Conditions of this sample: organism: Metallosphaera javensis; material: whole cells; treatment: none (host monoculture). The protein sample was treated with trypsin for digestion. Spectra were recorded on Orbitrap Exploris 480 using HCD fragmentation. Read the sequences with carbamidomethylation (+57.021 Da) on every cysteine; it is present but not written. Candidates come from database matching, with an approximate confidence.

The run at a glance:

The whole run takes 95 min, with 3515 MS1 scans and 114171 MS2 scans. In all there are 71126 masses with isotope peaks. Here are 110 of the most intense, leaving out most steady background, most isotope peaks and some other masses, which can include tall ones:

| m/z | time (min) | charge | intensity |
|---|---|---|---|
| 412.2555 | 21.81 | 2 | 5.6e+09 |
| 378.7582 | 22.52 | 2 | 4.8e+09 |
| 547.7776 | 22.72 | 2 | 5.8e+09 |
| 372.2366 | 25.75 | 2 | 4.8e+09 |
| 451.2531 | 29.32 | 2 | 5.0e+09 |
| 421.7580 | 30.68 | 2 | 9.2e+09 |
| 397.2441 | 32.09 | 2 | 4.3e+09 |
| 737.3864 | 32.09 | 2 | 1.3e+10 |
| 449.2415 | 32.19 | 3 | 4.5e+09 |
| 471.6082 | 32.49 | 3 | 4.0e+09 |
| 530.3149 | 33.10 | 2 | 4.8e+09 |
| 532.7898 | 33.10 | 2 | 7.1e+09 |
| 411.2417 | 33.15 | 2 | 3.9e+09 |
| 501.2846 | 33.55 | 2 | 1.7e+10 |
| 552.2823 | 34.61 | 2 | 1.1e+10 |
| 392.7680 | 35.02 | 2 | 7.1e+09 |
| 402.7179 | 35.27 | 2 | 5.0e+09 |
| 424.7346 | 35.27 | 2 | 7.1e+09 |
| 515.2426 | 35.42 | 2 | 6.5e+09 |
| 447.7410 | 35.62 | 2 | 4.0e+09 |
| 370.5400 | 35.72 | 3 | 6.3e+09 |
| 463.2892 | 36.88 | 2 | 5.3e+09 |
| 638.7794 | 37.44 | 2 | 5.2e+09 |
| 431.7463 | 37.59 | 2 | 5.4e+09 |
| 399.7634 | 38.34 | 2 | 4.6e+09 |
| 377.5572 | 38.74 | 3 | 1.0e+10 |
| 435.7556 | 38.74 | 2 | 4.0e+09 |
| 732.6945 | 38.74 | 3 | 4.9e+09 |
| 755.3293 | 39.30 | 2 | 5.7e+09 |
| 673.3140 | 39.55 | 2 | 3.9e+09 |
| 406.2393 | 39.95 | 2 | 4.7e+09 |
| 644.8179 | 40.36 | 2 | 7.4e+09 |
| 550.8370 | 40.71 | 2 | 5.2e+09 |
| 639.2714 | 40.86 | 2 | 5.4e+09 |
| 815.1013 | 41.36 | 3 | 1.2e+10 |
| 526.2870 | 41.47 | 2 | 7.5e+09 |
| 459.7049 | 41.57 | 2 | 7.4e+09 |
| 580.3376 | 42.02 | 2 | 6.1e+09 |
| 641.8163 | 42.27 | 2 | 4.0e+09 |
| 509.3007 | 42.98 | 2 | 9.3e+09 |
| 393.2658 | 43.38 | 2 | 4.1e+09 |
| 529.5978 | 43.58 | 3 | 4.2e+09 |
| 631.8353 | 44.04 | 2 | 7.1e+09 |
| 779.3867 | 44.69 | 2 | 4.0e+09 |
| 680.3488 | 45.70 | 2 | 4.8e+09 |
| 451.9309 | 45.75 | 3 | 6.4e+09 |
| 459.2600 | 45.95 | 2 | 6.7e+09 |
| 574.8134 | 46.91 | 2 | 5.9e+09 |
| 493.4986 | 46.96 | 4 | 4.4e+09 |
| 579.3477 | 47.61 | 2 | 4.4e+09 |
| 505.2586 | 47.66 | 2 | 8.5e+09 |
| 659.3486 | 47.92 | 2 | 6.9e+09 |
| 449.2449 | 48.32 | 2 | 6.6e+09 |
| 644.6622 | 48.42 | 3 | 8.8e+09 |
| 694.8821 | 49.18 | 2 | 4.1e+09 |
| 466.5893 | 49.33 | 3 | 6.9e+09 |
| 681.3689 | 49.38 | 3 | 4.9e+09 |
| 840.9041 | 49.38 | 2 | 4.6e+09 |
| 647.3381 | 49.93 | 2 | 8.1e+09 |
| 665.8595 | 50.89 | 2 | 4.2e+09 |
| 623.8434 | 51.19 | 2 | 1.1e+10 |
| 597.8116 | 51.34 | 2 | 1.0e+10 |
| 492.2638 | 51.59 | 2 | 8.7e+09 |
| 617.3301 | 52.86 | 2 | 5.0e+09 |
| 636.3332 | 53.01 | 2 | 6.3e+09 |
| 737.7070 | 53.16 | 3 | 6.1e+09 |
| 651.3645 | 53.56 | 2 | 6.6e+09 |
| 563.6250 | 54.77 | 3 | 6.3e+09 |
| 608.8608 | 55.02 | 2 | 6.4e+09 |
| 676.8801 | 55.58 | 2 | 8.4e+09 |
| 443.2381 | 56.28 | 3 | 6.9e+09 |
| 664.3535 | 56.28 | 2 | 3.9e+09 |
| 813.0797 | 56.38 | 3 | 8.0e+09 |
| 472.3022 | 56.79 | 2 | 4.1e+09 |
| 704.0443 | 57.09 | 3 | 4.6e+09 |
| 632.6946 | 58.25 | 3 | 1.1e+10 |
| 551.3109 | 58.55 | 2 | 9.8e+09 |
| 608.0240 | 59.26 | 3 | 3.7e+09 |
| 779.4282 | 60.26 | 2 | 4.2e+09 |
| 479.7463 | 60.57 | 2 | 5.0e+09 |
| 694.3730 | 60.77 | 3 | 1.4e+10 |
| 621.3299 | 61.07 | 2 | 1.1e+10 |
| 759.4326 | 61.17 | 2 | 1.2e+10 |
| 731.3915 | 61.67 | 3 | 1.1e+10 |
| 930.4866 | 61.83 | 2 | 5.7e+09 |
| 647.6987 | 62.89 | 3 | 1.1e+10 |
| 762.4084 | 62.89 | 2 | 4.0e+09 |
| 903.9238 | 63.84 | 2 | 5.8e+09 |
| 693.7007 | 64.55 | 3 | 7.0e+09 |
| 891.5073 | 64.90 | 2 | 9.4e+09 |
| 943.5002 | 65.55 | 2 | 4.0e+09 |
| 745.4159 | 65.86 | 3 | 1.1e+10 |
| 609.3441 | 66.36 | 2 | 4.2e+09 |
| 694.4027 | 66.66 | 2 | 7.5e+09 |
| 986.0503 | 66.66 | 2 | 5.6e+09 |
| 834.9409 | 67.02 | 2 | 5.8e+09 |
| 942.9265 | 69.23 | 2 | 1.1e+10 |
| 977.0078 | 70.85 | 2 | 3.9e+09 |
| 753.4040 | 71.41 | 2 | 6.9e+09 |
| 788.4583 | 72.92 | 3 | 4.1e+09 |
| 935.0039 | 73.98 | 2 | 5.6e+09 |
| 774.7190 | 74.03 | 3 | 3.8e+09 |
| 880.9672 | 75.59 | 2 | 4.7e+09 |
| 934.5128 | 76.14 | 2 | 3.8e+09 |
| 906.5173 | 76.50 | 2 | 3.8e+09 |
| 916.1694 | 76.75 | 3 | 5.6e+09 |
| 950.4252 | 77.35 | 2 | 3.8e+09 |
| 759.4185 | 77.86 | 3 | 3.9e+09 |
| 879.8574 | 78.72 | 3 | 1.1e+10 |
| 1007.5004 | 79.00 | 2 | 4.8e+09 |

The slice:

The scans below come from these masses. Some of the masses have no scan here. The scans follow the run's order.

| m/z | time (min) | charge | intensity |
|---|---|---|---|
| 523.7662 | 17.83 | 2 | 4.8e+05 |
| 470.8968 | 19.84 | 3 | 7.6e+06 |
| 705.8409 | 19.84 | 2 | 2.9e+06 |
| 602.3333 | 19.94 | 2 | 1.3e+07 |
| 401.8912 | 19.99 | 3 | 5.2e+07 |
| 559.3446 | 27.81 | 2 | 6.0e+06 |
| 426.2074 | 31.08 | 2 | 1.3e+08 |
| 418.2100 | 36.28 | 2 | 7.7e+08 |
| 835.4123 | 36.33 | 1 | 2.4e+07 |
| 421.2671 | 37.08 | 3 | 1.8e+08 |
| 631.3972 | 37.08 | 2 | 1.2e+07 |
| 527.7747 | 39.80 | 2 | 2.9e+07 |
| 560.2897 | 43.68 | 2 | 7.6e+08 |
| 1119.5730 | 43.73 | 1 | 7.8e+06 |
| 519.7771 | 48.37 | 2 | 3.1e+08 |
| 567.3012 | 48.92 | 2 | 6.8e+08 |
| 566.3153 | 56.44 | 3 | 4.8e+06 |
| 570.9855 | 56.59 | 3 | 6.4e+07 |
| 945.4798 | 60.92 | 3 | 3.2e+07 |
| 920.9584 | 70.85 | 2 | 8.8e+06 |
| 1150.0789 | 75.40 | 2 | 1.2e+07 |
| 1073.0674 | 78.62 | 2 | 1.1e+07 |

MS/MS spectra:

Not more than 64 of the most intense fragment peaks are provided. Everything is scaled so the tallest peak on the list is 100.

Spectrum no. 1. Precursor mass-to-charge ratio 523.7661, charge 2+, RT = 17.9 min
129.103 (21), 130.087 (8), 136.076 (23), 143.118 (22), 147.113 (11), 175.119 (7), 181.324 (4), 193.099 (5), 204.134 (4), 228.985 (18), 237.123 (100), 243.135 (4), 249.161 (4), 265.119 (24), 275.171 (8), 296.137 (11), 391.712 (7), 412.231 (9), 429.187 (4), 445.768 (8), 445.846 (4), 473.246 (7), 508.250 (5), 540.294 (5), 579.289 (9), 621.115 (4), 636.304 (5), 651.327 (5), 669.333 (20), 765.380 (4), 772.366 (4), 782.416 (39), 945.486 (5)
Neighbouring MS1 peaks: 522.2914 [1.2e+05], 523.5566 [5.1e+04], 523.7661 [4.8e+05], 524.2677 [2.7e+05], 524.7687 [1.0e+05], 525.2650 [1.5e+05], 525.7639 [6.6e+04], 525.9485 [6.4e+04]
Marked peaks:
y1 147.113
y2 204.134
y3 275.171
y4 412.231
y5 540.294
y6 669.333
y7 782.416
y7^2 391.712
y8 945.486
y8^2 473.246
b2 265.119
b6 772.366
y1-H2O 129.103
y1-NH3 130.087
y6-H2O 651.327
a2 237.123
int. LE 243.135
int. LEQH 508.250
imm Y 136.076
Ranking: {"TYLEQHAGK": "99%"}

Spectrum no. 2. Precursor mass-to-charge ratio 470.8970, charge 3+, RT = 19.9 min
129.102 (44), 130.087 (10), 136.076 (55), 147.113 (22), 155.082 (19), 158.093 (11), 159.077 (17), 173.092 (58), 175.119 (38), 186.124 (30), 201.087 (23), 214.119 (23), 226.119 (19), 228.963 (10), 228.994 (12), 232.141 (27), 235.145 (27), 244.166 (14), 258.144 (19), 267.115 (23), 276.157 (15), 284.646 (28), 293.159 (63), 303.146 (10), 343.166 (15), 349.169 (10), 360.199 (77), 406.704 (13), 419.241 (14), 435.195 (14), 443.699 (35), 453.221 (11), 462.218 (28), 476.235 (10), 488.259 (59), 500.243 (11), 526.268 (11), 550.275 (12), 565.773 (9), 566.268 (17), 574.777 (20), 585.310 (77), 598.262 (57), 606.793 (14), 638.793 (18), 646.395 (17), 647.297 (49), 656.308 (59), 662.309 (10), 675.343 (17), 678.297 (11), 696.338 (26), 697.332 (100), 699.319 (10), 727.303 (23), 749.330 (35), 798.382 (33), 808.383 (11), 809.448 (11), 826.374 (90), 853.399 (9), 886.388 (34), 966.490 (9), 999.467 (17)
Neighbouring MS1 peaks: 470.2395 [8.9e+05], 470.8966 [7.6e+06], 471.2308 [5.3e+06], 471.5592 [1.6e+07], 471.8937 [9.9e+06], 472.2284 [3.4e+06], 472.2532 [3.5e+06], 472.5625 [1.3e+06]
Marked peaks:
y1 175.119
y2 232.141
y3 360.199
y4 488.259
y5 585.310
y5^2 293.159
y9^2 574.777
y10^2 656.308
b3 419.241
b5 697.332
b5^2 349.169
b6 826.374
b7^2 462.218
y1-NH3 158.093
y5-NH3^2 284.646
y6-H2O 696.338
y9-H2O^2 565.773
y9-NH3^2 566.268
y10-H2O^2 647.297
a2 235.145
a6 798.382
int. PQ 226.119
int. YRYD 598.262
imm Y 136.076
Ranking: {"VYRYDEPQQGR": "99%"}
Probably co-isolated: AENVIHASDAEEK [z=3] - y1 147.113, b2 201.087, y2 276.157, y4 476.235, y6 678.297, y7 749.330, y8 886.388

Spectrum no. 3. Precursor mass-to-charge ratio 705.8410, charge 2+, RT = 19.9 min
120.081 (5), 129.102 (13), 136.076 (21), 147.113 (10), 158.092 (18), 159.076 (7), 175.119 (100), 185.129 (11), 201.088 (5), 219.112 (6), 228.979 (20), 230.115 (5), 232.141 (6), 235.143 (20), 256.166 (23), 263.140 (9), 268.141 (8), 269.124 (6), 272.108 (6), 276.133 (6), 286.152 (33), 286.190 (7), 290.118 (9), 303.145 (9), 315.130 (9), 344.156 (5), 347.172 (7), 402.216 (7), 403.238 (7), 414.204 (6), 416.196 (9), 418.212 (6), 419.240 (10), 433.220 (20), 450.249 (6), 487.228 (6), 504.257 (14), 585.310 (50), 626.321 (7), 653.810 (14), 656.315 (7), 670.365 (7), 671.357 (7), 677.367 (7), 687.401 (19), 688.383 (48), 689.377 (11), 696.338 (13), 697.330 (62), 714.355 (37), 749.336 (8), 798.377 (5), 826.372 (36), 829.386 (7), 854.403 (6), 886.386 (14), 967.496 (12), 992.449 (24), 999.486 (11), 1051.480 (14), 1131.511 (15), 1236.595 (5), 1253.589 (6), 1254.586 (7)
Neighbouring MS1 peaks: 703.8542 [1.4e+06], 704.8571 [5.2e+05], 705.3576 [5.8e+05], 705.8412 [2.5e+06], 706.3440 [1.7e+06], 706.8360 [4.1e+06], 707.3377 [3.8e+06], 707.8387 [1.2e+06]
The same neutral mass as scan 2, at another charge and at about the same time. Shared peaks include that scan's b3, b5, b6, y1, y2, y5 and y10^2.
Marked peaks:
y1 175.119
y2 232.141
y5 585.310
y6 714.355
y7 829.386
y8 992.449
y10^2 656.315
b2 263.140
b3 419.240
b5 697.330
b6 826.372
b8 1051.480
y1-NH3 158.092
y6-H2O 696.338
y9-NH3 1131.511
b3-NH3 402.216
a2 235.143
a6 798.377
imm Y 136.076
Ranking: {"VYRYDEPQQGR": "99%"}

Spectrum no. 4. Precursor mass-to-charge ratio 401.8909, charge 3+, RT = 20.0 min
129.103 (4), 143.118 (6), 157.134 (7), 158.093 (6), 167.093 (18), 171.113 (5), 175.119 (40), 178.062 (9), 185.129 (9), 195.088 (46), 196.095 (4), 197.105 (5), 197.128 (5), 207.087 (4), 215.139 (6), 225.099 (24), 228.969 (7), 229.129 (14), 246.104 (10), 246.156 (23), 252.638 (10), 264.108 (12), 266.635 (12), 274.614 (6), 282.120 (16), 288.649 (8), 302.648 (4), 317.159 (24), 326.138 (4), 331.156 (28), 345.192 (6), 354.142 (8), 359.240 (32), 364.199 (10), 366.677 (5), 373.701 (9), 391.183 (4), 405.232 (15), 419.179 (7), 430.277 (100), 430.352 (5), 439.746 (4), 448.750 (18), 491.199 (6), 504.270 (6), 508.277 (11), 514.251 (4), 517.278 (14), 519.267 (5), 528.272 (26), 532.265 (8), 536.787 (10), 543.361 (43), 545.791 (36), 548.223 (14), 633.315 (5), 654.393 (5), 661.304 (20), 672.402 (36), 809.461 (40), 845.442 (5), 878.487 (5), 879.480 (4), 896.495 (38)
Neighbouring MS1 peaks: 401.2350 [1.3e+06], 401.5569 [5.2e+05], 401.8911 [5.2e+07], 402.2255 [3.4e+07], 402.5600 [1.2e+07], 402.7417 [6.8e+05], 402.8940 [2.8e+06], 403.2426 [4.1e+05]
Marked peaks:
y1 175.119
y2 246.156
y3 359.240
y4 430.277
y5 543.361
y6 672.402
y7 809.461
y7^2 405.232
y8 896.495
y8^2 448.750
y9^2 517.278
y9^3 345.192
y10^2 545.791
y10^3 364.199
b2 171.113
b5 532.265
b5^2 266.635
b6 661.304
b6^2 331.156
y1-NH3 158.093
y2-NH3 229.129
y6-H2O 654.393
y8-H2O 878.487
y8-NH3 879.480
y8-H2O^2 439.746
y9-H2O^2 508.277
y10-H2O^2 536.787
b5-H2O 514.251
a2 143.118
a5 504.270
a6 633.315
int. IA-CO 157.134
int. GH-CO 167.093
int. IA 185.129
int. GH 195.088
int. HS-CO 197.105
int. HS-H2O 207.087
int. HS 225.099
int. GHS-H2O 264.108
int. GHS 282.120
int. SHE 354.142
int. GHSH 419.179
int. HSHE 491.199
Ranking: {"IGHSHEIAIAR": "99%"}

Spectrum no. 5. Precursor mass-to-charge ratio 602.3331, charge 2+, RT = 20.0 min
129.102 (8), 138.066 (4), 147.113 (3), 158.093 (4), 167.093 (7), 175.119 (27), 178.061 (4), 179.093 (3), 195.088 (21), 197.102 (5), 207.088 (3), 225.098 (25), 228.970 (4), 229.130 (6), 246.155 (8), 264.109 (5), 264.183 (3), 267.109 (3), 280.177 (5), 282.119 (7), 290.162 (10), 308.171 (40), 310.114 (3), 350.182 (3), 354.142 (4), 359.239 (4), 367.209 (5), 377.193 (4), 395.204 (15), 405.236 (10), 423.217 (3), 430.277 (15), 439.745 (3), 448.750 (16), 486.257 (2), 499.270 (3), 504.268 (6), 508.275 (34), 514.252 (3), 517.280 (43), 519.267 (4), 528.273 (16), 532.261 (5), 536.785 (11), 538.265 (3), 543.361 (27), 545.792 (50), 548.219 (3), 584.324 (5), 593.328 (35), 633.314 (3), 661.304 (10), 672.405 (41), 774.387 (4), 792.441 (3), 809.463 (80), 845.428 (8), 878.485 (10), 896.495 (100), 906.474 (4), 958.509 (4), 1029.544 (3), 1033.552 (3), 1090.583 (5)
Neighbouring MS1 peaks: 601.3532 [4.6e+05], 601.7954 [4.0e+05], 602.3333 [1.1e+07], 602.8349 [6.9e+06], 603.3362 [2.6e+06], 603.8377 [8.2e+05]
Same neutral mass as scan 4, in a different charge state and at about the same time. Shared peaks include scan 4's y5, y6, y7, y7^2, y8, y8^2, y9^2 and y10^2.
Marked peaks:
y1 175.119
y2 246.155
y3 359.239
y4 430.277
y5 543.361
y6 672.405
y7 809.463
y7^2 405.236
y8 896.495
y8^2 448.750
y9 1033.552
y9^2 517.280
y10 1090.583
y10^2 545.792
b3 308.171
b4 395.204
b5 532.261
b6 661.304
b7 774.387
b8 845.428
b8^2 423.217
b9 958.509
b10 1029.544
y1-NH3 158.093
y2-NH3 229.130
y7-NH3 792.441
y8-H2O 878.485
y8-H2O^2 439.745
y9-H2O^2 508.275
y10-H2O^2 536.785
b3-H2O 290.162
b4-H2O 377.193
b5-H2O 514.252
a3 280.177
a4 367.209
a5 504.268
a6 633.314
p-H2O^2 593.328
int. GH-CO 167.093
int. GH 195.088
int. HS-CO 197.102
int. HS-H2O 207.088
int. HS 225.098
int. GHS-H2O 264.109
int. HE 267.109
int. GHS 282.119
int. SHE 354.142
Ranking: {"IGHSHEIAIAR": "99%"}

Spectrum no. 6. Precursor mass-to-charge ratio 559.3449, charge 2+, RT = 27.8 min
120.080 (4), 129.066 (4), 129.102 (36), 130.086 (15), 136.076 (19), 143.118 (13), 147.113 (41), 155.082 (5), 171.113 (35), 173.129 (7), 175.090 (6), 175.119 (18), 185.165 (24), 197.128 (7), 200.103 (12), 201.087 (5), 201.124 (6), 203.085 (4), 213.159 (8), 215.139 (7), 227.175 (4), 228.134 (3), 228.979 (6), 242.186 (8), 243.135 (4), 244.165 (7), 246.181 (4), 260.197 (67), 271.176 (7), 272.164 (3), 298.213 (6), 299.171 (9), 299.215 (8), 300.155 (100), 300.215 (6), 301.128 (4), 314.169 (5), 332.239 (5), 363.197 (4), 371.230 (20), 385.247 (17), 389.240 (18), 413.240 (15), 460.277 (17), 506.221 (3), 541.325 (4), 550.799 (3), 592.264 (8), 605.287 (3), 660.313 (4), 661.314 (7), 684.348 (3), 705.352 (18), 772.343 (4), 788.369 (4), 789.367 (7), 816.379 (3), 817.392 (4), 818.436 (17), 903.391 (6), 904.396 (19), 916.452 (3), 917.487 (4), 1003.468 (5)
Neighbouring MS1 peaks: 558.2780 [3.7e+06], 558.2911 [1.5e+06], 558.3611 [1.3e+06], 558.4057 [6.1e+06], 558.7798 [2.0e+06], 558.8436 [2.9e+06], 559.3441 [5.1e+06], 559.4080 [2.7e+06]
Marked peaks: no assignments
Ranking: unknown

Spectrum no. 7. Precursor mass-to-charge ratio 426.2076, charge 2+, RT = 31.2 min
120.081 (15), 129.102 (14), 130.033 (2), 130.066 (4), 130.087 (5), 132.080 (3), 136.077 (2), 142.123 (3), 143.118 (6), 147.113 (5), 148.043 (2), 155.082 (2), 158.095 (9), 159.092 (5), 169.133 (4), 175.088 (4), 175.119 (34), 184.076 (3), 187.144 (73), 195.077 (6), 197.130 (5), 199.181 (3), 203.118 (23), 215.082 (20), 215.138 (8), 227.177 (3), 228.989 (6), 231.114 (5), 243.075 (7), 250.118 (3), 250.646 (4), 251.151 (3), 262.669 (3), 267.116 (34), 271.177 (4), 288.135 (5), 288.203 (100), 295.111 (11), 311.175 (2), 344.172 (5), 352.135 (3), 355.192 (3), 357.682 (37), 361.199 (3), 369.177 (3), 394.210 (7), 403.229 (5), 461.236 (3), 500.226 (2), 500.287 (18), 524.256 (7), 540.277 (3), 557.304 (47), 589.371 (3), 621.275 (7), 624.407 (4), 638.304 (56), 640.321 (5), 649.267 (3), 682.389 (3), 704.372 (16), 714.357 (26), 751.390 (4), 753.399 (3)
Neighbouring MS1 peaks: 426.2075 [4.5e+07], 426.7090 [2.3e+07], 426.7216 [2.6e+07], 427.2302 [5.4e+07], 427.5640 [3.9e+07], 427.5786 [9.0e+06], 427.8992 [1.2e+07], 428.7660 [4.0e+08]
Marked peaks:
y1 175.119
y2 288.203
y3 403.229
y4 500.287
y4^2 250.646
y5 557.304
y6 704.372
b2 295.111
b3 352.135
y1-NH3 158.095
y2-NH3 271.177
y5-NH3 540.277
y6-NH3^2 344.172
b2-CH4SO 231.114
b3-CH4SO 288.135
a2 267.116
p-CH4SO^2 394.210
int. GP 155.082
imm F 120.081
Ranking: {"M[+15.9949]FGPDIR": "99%"}

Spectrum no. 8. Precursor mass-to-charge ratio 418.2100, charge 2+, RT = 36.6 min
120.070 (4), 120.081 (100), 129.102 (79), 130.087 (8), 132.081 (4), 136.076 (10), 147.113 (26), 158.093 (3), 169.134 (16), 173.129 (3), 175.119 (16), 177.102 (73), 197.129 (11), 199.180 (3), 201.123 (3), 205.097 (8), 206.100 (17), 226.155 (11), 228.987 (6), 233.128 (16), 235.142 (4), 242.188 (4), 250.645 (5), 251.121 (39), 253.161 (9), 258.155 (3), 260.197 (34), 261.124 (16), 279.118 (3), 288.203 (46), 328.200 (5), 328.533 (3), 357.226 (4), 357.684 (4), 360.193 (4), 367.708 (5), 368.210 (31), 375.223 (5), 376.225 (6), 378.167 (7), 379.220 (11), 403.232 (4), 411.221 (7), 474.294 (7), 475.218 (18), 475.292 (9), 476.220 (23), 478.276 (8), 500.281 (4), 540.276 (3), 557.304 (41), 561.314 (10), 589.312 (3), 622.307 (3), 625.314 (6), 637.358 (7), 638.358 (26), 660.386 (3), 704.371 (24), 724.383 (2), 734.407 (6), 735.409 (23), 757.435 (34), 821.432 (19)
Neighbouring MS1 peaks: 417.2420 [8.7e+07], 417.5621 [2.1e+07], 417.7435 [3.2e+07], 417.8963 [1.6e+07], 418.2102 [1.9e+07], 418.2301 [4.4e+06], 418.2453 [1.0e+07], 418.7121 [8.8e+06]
Relative to scan 7, this peptide measures about 16.00 Da lighter. Recurring here: scan 7's y1, y2, y3, y4, y4^2, y5 and y6. Moved by the same mass: scan 7's b2 to 279.118.
Marked peaks:
y1 175.119
y2 288.203
y3 403.232
y4 500.281
y4^2 250.645
y5 557.304
y6 704.371
b2 279.118
y1-NH3 158.093
y5-NH3 540.276
a2 251.121
imm F 120.081
Ranking: {"MFGPDIR": "99%"}
Probably co-isolated: VPYVDLK [z=2] - y1 147.113, b2 197.129, y2 260.197, b3 360.193, y3 375.223, y4 474.294, y5 637.358, y6 734.407

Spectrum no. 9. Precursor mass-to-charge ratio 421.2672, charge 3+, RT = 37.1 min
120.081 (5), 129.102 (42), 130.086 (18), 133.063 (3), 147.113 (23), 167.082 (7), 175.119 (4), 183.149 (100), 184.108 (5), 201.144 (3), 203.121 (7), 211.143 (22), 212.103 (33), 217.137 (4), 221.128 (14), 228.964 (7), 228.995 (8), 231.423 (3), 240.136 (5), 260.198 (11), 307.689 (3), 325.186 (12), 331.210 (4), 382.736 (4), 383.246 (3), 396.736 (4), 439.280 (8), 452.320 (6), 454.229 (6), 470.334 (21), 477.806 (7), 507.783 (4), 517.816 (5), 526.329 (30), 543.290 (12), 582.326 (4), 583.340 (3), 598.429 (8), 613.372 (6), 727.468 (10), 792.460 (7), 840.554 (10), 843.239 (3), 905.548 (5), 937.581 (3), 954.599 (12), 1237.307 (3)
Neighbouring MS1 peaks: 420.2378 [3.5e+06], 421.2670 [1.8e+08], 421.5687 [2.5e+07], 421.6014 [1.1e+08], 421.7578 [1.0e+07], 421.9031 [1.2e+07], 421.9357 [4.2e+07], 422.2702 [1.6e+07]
Marked peaks:
y1 147.113
y2 260.198
y4 470.334
y5 598.429
y6 727.468
y7 840.554
y8 954.599
y8^2 477.806
y9^2 526.329
b2 211.143
b7 792.460
b7^2 396.736
y1-H2O 129.102
y1-NH3 130.086
y4-H2O 452.320
y8-NH3 937.581
y9-NH3^2 517.816
a2 183.149
int. PN-CO 184.108
int. PN 212.103
int. IPN 325.186
int. PNLE 454.229
int. PNLEK 582.326
Ranking: {"PIPNLEKPIIK": "99%"}

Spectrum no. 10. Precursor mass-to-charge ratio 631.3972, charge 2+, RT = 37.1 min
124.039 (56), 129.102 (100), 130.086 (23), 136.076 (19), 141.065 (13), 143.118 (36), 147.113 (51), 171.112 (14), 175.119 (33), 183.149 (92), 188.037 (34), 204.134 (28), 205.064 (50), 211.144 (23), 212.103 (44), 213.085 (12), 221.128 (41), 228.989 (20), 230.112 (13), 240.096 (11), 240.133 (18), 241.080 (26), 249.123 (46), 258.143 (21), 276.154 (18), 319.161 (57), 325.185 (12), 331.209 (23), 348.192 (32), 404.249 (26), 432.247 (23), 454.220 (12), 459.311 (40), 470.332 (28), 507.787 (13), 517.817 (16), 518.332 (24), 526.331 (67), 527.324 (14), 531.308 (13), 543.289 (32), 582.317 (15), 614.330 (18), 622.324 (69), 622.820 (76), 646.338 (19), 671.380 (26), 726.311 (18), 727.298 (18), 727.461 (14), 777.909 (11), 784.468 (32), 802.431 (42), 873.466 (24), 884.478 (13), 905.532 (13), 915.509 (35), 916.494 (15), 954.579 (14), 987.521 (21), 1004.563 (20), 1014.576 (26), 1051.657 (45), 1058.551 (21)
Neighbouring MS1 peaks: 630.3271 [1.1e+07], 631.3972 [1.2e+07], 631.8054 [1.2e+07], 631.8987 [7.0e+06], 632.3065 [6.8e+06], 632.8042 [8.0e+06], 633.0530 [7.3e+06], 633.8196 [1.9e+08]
The same neutral mass as scan 9, at another charge and at about the same time. Recurring here: that scan's b2, y1, y4, y6 and y9^2.
Marked peaks:
y1 147.113
y4 470.332
y6 727.461
y9 1051.657
y9^2 526.331
b2 211.144
y1-H2O 129.102
y1-NH3 130.086
y9-NH3^2 517.817
a2 183.149
Ranking: {"PIPNLEKPIIK": "90%"}
Probably co-isolated: TFVMIKPDGVR [z=2] - y1 175.119, b2 249.123, y3 331.209, b3 348.192, y5 543.289, y6 671.380, y7 784.468, y8 915.509, y9 1014.576

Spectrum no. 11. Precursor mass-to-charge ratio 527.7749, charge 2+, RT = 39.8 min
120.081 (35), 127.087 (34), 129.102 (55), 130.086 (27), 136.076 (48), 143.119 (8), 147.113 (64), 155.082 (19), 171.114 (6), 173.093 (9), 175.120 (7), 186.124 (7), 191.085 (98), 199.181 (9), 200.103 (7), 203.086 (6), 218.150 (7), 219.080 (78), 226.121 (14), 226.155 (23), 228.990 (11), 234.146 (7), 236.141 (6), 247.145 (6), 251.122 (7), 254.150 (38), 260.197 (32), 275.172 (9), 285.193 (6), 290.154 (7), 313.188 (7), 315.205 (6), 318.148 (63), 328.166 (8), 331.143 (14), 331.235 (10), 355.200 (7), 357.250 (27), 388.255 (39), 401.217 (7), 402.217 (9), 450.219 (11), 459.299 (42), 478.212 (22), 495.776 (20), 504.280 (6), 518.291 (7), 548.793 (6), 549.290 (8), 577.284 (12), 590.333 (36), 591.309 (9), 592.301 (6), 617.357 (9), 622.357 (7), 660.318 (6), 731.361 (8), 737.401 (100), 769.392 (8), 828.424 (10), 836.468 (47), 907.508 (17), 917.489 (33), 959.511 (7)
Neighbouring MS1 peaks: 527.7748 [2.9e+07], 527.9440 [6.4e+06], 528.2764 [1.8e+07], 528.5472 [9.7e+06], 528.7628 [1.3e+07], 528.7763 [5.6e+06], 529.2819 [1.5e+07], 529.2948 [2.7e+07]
Marked peaks:
y1 147.113
y2 260.197
y3 331.235
y4 388.255
y6 590.333
y7 737.401
y8 836.468
y9 907.508
b2 219.080
b3 318.148
y1-H2O 129.102
y1-NH3 130.086
b2-CH4SO 155.082
b3-CH4SO 254.150
b4-CH4SO 401.217
b7-CH4SO 660.318
a2 191.085
a3 290.154
p-CH4SO^2 495.776
int. AV-CO 143.119
int. AV 171.114
int. AGA 200.103
int. MA 203.086
int. VF 247.145
int. AGAI 313.188
int. MAGA 331.143
imm F 120.081
Ranking: {"M[+15.9949]AVFMAGAIK": "99%"}

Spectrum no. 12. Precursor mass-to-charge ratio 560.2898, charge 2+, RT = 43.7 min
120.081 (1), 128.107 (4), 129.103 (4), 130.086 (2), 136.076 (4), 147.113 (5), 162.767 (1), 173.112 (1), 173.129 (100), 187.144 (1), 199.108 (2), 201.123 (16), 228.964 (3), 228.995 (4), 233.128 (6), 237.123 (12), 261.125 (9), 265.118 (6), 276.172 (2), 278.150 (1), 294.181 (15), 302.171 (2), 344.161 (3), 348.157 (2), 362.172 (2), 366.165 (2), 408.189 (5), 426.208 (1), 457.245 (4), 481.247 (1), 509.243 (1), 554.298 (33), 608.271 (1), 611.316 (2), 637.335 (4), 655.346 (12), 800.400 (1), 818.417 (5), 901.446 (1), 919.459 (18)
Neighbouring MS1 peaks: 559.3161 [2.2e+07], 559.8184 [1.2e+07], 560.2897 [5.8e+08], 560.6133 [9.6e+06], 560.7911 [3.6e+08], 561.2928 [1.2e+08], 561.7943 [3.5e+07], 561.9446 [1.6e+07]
Marked peaks:
y1 147.113
y2 294.181
y3 457.245
y4 554.298
y5 655.346
y6 818.417
y7 919.459
b2 201.123
b3 302.171
y1-H2O 129.103
y1-NH3 130.086
y2-H2O 276.172
y5-H2O 637.335
y6-H2O 800.400
y7-H2O 901.446
a2 173.129
int. TP 199.108
int. PY-CO 233.128
int. TY-CO 237.123
int. PY 261.125
int. TY 265.118
int. YTP-H2O 344.161
int. TYT-H2O 348.157
int. YTP 362.172
int. TYT 366.165
int. PYF 408.189
int. TPYF 509.243
imm F 120.081
imm Y 136.076
Ranking: {"SITYTPYFK": "99%"}

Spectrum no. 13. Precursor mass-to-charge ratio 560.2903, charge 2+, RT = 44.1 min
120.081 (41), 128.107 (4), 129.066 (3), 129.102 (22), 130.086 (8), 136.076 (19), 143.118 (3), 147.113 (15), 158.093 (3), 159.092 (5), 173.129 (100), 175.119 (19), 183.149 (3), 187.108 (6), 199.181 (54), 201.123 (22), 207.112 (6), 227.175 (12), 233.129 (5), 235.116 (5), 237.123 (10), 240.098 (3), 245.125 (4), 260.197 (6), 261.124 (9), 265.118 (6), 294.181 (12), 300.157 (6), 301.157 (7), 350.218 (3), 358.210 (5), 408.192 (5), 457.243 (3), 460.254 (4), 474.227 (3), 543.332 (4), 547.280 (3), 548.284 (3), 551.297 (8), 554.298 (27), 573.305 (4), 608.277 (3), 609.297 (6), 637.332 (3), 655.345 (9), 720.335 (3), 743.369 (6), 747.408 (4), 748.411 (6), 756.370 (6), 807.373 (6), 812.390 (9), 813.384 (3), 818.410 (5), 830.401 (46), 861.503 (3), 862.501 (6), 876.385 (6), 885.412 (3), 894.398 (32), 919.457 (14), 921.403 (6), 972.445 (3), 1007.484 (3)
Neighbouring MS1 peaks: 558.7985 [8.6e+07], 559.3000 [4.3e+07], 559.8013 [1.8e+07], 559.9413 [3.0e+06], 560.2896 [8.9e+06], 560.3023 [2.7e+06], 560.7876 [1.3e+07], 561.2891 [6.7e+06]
The same precursor as scan 12 and at about the same time. Recurring here: that scan's b2, y1, y2, y3, y4, y5, y6 and y7.
Marked peaks:
y1 147.113
y2 294.181
y3 457.243
y4 554.298
y5 655.345
y6 818.410
y7 919.457
b2 201.123
y1-H2O 129.102
y1-NH3 130.086
y5-H2O 637.332
a2 173.129
int. PY-CO 233.129
int. TY-CO 237.123
int. PY 261.124
int. TY 265.118
int. PYF 408.192
imm F 120.081
imm Y 136.076
Ranking: {"SITYTPYFK": "99%"}

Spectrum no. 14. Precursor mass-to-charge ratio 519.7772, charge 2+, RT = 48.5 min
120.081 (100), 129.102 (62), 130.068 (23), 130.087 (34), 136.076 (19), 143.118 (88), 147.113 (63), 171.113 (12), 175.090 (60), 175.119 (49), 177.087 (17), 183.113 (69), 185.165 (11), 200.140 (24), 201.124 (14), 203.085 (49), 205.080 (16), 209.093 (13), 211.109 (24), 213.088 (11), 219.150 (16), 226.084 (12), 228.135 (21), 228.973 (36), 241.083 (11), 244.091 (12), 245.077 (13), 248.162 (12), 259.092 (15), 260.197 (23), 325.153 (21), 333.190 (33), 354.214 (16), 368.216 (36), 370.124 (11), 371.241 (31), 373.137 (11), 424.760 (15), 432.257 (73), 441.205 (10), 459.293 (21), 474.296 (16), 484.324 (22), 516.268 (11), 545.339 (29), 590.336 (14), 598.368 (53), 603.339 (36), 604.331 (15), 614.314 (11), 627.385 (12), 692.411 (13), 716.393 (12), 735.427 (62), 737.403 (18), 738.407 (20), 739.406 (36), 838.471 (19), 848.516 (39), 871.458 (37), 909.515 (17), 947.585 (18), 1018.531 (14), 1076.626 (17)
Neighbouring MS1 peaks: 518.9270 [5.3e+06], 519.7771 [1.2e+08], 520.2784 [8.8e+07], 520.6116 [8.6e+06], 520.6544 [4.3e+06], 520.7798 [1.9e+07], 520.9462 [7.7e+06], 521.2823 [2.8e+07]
Relative to scan 11, this peptide measures about 16.00 Da lighter. Recurring here: scan 11's y1, y2, y6 and y7. Moved by the same mass: scan 11's b2 to 203.085.
Marked peaks:
y1 147.113
y2 260.197
y5 459.293
y6 590.336
y7 737.403
b2 203.085
y1-H2O 129.102
y1-NH3 130.087
a2 175.090
imm F 120.081
Ranking: {"MAVFMAGAIK": "99%"}

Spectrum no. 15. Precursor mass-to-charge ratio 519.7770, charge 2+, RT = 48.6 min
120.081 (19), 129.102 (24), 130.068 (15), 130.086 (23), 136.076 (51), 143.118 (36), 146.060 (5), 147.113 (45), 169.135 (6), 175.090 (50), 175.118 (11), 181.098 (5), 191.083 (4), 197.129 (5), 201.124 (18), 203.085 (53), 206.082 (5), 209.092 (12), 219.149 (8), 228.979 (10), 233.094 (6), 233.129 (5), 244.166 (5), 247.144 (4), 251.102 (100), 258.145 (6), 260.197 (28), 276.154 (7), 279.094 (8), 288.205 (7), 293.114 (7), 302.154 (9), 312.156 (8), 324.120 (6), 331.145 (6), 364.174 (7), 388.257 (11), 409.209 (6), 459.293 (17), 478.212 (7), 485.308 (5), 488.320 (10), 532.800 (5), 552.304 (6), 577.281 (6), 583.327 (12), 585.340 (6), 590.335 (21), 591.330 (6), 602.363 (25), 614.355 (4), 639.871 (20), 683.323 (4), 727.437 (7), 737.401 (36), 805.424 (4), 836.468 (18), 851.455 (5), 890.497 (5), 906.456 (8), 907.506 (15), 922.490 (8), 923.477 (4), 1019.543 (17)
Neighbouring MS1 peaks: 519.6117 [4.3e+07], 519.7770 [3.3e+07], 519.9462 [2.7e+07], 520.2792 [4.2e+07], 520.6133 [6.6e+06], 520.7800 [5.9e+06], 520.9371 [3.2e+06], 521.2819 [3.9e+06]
The same precursor as scan 14 and at about the same time. Shared peaks include scan 14's b2, y1, y2, y5, y6 and y7.
Marked peaks:
y1 147.113
y2 260.197
y4 388.257
y5 459.293
y6 590.335
y7 737.401
y8 836.468
y9 907.506
b2 203.085
b3 302.154
y1-H2O 129.102
y1-NH3 130.086
a2 175.090
int. MAGA 331.145
imm F 120.081
Ranking: {"MAVFMAGAIK": "99%"}

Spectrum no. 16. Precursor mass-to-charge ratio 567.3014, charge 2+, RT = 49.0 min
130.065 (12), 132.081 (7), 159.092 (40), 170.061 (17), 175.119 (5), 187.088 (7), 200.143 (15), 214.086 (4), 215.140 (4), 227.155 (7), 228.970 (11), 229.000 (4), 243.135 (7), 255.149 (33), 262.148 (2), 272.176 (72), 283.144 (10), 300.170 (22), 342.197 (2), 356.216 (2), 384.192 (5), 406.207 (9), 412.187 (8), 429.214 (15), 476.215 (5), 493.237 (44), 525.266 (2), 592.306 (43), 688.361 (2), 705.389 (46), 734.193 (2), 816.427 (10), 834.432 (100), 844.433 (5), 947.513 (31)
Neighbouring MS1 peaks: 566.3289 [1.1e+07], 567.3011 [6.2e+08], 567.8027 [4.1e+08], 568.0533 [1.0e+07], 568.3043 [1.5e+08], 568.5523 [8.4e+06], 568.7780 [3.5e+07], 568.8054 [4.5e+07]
Marked peaks:
y1 175.119
y2 262.148
y4 406.207
y5 493.237
y6 592.306
y7 705.389
y8 834.432
y9 947.513
b2 300.170
b3 429.214
y5-NH3 476.215
y7-NH3 688.361
y8-H2O 816.427
a2 272.176
int. LE-CO 215.140
int. LE 243.135
int. LEL 356.216
imm W 159.092
Ranking: {"WLELVSGSSR": "90%", "WLEIVSGSSR": "10%"}
These differ only by I and L, which have the same mass.

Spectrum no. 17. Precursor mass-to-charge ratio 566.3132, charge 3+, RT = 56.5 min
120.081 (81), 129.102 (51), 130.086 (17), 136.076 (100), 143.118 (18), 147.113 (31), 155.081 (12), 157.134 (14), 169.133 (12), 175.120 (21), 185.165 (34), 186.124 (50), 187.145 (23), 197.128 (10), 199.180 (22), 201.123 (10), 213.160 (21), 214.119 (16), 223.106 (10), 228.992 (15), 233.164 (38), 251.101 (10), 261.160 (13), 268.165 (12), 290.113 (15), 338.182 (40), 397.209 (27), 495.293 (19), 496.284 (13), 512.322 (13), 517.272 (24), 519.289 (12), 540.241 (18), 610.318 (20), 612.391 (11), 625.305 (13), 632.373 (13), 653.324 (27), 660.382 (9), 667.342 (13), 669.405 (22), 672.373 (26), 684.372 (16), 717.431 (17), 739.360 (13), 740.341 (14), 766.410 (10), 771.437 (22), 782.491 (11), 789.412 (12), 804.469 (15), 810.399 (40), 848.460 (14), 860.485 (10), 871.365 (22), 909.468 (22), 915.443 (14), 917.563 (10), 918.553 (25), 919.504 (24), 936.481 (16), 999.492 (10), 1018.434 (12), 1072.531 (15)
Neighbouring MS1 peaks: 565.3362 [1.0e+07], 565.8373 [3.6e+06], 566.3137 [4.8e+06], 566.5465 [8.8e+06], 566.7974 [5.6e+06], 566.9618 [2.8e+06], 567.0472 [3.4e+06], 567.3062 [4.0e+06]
Marked peaks:
y1 147.113
y4^2 261.160
y5 684.372
b5 512.322
y1-H2O 129.102
y1-NH3 130.086
y5-NH3 667.342
b5-NH3 495.293
imm F 120.081
imm Y 136.076
Ranking: {"KAIQAVSSDIYNFLK": "75%"}
Probably co-isolated: KFPGLEVLGSYYVAEDGKYK [z=4] - y5 610.318, b6 672.373, y6 739.360, b7 771.437, y7 810.399, y8 909.468, y9 1072.531

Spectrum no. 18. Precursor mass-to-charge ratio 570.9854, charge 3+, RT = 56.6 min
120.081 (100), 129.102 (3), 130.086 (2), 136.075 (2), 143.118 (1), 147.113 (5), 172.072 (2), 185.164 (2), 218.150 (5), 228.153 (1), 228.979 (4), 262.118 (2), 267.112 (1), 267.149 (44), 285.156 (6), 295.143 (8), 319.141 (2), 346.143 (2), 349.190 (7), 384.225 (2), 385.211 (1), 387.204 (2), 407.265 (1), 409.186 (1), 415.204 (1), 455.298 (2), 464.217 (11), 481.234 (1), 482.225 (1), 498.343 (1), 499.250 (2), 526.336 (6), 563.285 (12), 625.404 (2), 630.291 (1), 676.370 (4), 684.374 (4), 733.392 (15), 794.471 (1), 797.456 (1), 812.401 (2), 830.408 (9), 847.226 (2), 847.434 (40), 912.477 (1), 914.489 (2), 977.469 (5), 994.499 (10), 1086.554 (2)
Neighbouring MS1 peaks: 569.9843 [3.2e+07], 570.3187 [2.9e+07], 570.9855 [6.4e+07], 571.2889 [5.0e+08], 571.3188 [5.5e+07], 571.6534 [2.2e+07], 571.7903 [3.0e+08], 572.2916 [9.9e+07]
Marked peaks:
y1 147.113
y3 407.265
y5 684.374
y6 797.456
y7 912.477
y9 1086.554
b4 455.298
b4^2 228.153
b5 526.336
b6 625.404
b9 914.489
y1-H2O 129.102
y1-NH3 130.086
a5 498.343
int. AIQA 384.225
imm F 120.081
imm Y 136.075
Ranking: {"K[+14.0157]AIQAVSSDIYNFLK": "75%"}

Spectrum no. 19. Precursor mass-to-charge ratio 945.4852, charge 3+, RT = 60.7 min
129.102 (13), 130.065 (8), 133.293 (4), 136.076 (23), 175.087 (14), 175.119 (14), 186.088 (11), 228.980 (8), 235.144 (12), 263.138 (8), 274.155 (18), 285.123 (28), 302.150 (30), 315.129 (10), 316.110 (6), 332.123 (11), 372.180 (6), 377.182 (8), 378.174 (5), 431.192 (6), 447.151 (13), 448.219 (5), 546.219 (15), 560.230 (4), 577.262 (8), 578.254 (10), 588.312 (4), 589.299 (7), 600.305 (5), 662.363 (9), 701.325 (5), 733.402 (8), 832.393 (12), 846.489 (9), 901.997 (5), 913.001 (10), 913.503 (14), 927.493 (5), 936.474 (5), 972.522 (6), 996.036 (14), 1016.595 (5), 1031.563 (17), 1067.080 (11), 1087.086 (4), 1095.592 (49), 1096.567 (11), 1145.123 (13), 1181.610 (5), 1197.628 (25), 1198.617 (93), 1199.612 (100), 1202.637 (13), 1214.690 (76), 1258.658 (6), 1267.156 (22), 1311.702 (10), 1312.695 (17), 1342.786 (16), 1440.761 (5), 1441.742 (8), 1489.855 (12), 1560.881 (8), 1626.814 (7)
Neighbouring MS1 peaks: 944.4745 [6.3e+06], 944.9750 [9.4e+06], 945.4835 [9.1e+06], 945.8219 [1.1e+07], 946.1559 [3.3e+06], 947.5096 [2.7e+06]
Marked peaks:
y1 175.119
y6 662.363
y7 733.402
y8 846.489
y10 1016.595
y12 1214.690
y13 1342.786
y14 1489.855
y15 1560.881
y18^2 901.997
y20^2 996.036
y21^2 1031.563
y22^2 1067.080
y23^2 1095.592
y24^2 1145.123
y25^2 1202.637
y26^2 1267.156
y5-NH3 588.312
y23-NH3^2 1087.086
y26-NH3^2 1258.658
imm Y 136.076
Ranking: {"IWEDVGAATSGGQAFKPTGILAGPYAVR with an M+2 precursor": "90%"}

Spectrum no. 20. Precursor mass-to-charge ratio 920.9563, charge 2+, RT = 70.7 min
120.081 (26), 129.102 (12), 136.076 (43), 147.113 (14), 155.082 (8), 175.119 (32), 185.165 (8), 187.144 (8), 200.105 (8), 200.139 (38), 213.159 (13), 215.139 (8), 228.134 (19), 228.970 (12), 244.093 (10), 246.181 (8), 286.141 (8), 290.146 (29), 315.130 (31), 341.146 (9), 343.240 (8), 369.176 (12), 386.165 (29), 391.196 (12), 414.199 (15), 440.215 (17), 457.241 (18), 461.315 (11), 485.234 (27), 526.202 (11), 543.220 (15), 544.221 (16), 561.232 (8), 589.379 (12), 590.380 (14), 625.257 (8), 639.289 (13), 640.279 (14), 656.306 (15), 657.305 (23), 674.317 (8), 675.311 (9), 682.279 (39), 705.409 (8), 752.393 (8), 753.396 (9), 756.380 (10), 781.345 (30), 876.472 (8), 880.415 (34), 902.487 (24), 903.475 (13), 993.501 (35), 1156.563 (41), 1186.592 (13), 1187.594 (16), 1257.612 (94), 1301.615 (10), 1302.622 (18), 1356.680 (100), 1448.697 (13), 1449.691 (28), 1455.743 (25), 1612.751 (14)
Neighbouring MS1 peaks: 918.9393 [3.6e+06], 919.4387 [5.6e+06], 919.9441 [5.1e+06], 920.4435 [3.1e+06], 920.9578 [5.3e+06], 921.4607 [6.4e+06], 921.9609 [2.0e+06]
Marked peaks:
y1 175.119
y2 290.146
y5 625.257
y6 682.279
y7 781.345
y8 880.415
y9 993.501
y10 1156.563
y11 1257.612
y12 1356.680
y13 1455.743
b3 200.105
b4 315.130
b5 386.165
b6 485.234
a6 457.241
int. LV-CO 185.165
int. LV 213.159
int. GAD 244.093
int. DAV 286.141
imm Y 136.076
Ranking: {"AGADAVVTYLVVGYGDDR": "99%"}

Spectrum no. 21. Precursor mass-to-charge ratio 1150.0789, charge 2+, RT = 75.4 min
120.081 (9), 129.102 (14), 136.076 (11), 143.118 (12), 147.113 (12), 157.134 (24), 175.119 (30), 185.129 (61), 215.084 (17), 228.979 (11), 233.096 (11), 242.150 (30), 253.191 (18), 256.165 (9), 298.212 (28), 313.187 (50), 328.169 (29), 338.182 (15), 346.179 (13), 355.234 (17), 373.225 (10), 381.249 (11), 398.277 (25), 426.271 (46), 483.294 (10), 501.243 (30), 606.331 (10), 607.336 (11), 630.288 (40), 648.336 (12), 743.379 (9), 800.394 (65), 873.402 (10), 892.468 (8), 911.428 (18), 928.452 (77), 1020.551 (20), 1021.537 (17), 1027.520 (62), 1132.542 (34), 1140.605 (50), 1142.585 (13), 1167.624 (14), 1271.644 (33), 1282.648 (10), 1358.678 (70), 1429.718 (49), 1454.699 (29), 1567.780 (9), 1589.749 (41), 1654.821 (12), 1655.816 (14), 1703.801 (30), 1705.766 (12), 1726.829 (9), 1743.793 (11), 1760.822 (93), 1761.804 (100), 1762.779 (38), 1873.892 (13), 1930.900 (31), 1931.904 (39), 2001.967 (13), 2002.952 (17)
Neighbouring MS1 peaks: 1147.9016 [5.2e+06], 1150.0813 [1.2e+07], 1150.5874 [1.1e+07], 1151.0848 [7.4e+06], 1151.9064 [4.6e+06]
Marked peaks:
y1 175.119
y2 338.182
y3 501.243
y4 630.288
y5 743.379
y6 800.394
y7 928.452
y8 1027.520
y9 1140.605
y10 1271.644
y11 1358.678
y12 1429.718
y13 1589.749
y14 1703.801
y15 1760.822
y16 1873.892
y17 1930.900
y18 2001.967
b2 185.129
b3 298.212
b5 426.271
y7-NH3 911.428
y15-NH3 1743.793
a2 157.134
a5 398.277
int. IAG 242.150
int. AIA 256.165
int. AIAG 313.187
int. IAGL 355.234
imm Y 136.076
y17+i 1931.904
Ranking: {"IAIAGLGNCASMLVQGIEYYR": "99%"}

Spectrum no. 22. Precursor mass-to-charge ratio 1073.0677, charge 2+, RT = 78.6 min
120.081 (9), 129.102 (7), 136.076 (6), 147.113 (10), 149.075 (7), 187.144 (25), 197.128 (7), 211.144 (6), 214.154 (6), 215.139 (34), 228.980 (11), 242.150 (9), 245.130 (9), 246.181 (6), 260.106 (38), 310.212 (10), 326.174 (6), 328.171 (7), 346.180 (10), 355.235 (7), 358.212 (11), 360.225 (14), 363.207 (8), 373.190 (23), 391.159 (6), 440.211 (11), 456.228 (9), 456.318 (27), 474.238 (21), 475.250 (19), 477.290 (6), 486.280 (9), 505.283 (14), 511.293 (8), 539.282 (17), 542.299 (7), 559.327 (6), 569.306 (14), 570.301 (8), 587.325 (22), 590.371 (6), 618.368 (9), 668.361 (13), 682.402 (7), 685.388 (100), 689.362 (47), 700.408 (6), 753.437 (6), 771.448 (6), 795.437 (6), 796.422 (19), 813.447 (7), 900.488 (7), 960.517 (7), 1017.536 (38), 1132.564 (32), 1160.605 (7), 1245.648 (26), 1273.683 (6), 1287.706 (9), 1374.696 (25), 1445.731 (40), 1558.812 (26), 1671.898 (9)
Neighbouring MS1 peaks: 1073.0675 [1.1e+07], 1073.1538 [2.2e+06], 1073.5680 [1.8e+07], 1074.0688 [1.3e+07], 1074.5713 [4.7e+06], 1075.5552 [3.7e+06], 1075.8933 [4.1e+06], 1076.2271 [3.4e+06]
Marked peaks:
y1 147.113
y2 246.181
y3 360.225
y4 475.250
y6 685.388
y7 813.447
y8 960.517
y9 1017.536
y10 1132.564
y11 1245.648
y12 1374.696
y13 1445.731
y14 1558.812
y15 1671.898
b2 215.139
b3 346.180
b4 474.238
b5 587.325
b6 700.408
b7 771.448
b8 900.488
y1-H2O 129.102
y6-NH3 668.361
y7-H2O 795.437
y7-NH3 796.422
b2-H2O 197.128
b3-H2O 328.171
b4-H2O 456.228
b5-NH3 570.301
b6-H2O 682.402
b7-H2O 753.437
a2 187.144
a5 559.327
int. PL 211.144
int. QL-CO 214.154
int. QL 242.150
int. LM 245.130
int. MQ 260.106
int. PLD 326.174
int. QLL 355.235
int. LMQ 373.190
int. PLDN 440.211
int. PLDNV 539.282
imm F 120.081
Ranking: {"TLMQLLAEIDGFQPLDNVK": "99%"}

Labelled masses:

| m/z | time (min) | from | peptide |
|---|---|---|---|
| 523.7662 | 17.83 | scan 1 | TYLEQHAGK |
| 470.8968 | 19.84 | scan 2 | VYRYDEPQQGR |
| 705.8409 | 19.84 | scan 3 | VYRYDEPQQGR |
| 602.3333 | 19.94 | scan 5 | IGHSHEIAIAR |
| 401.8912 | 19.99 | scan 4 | IGHSHEIAIAR |
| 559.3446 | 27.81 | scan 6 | unlabelled |
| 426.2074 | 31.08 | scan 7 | M[+15.9949]FGPDIR |
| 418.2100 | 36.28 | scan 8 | MFGPDIR |
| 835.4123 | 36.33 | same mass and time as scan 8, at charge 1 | MFGPDIR |
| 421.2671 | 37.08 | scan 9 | PIPNLEKPIIK |
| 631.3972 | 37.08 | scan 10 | PIPNLEKPIIK |
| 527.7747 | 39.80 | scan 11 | M[+15.9949]AVFMAGAIK |
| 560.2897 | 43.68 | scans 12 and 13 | SITYTPYFK |
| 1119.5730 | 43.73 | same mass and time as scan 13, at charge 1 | SITYTPYFK |
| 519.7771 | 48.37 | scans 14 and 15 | MAVFMAGAIK |
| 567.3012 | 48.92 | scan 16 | WLELVSGSSR |
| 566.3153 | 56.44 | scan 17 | KAIQAVSSDIYNFLK (uncertain) |
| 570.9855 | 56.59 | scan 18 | K[+14.0157]AIQAVSSDIYNFLK (uncertain) |
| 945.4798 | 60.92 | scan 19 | IWEDVGAATSGGQAFKPTGILAGPYAVR with an M+2 precursor |
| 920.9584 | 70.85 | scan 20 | AGADAVVTYLVVGYGDDR |
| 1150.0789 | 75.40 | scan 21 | IAIAGLGNCASMLVQGIEYYR |
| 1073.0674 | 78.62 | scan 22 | TLMQLLAEIDGFQPLDNVK |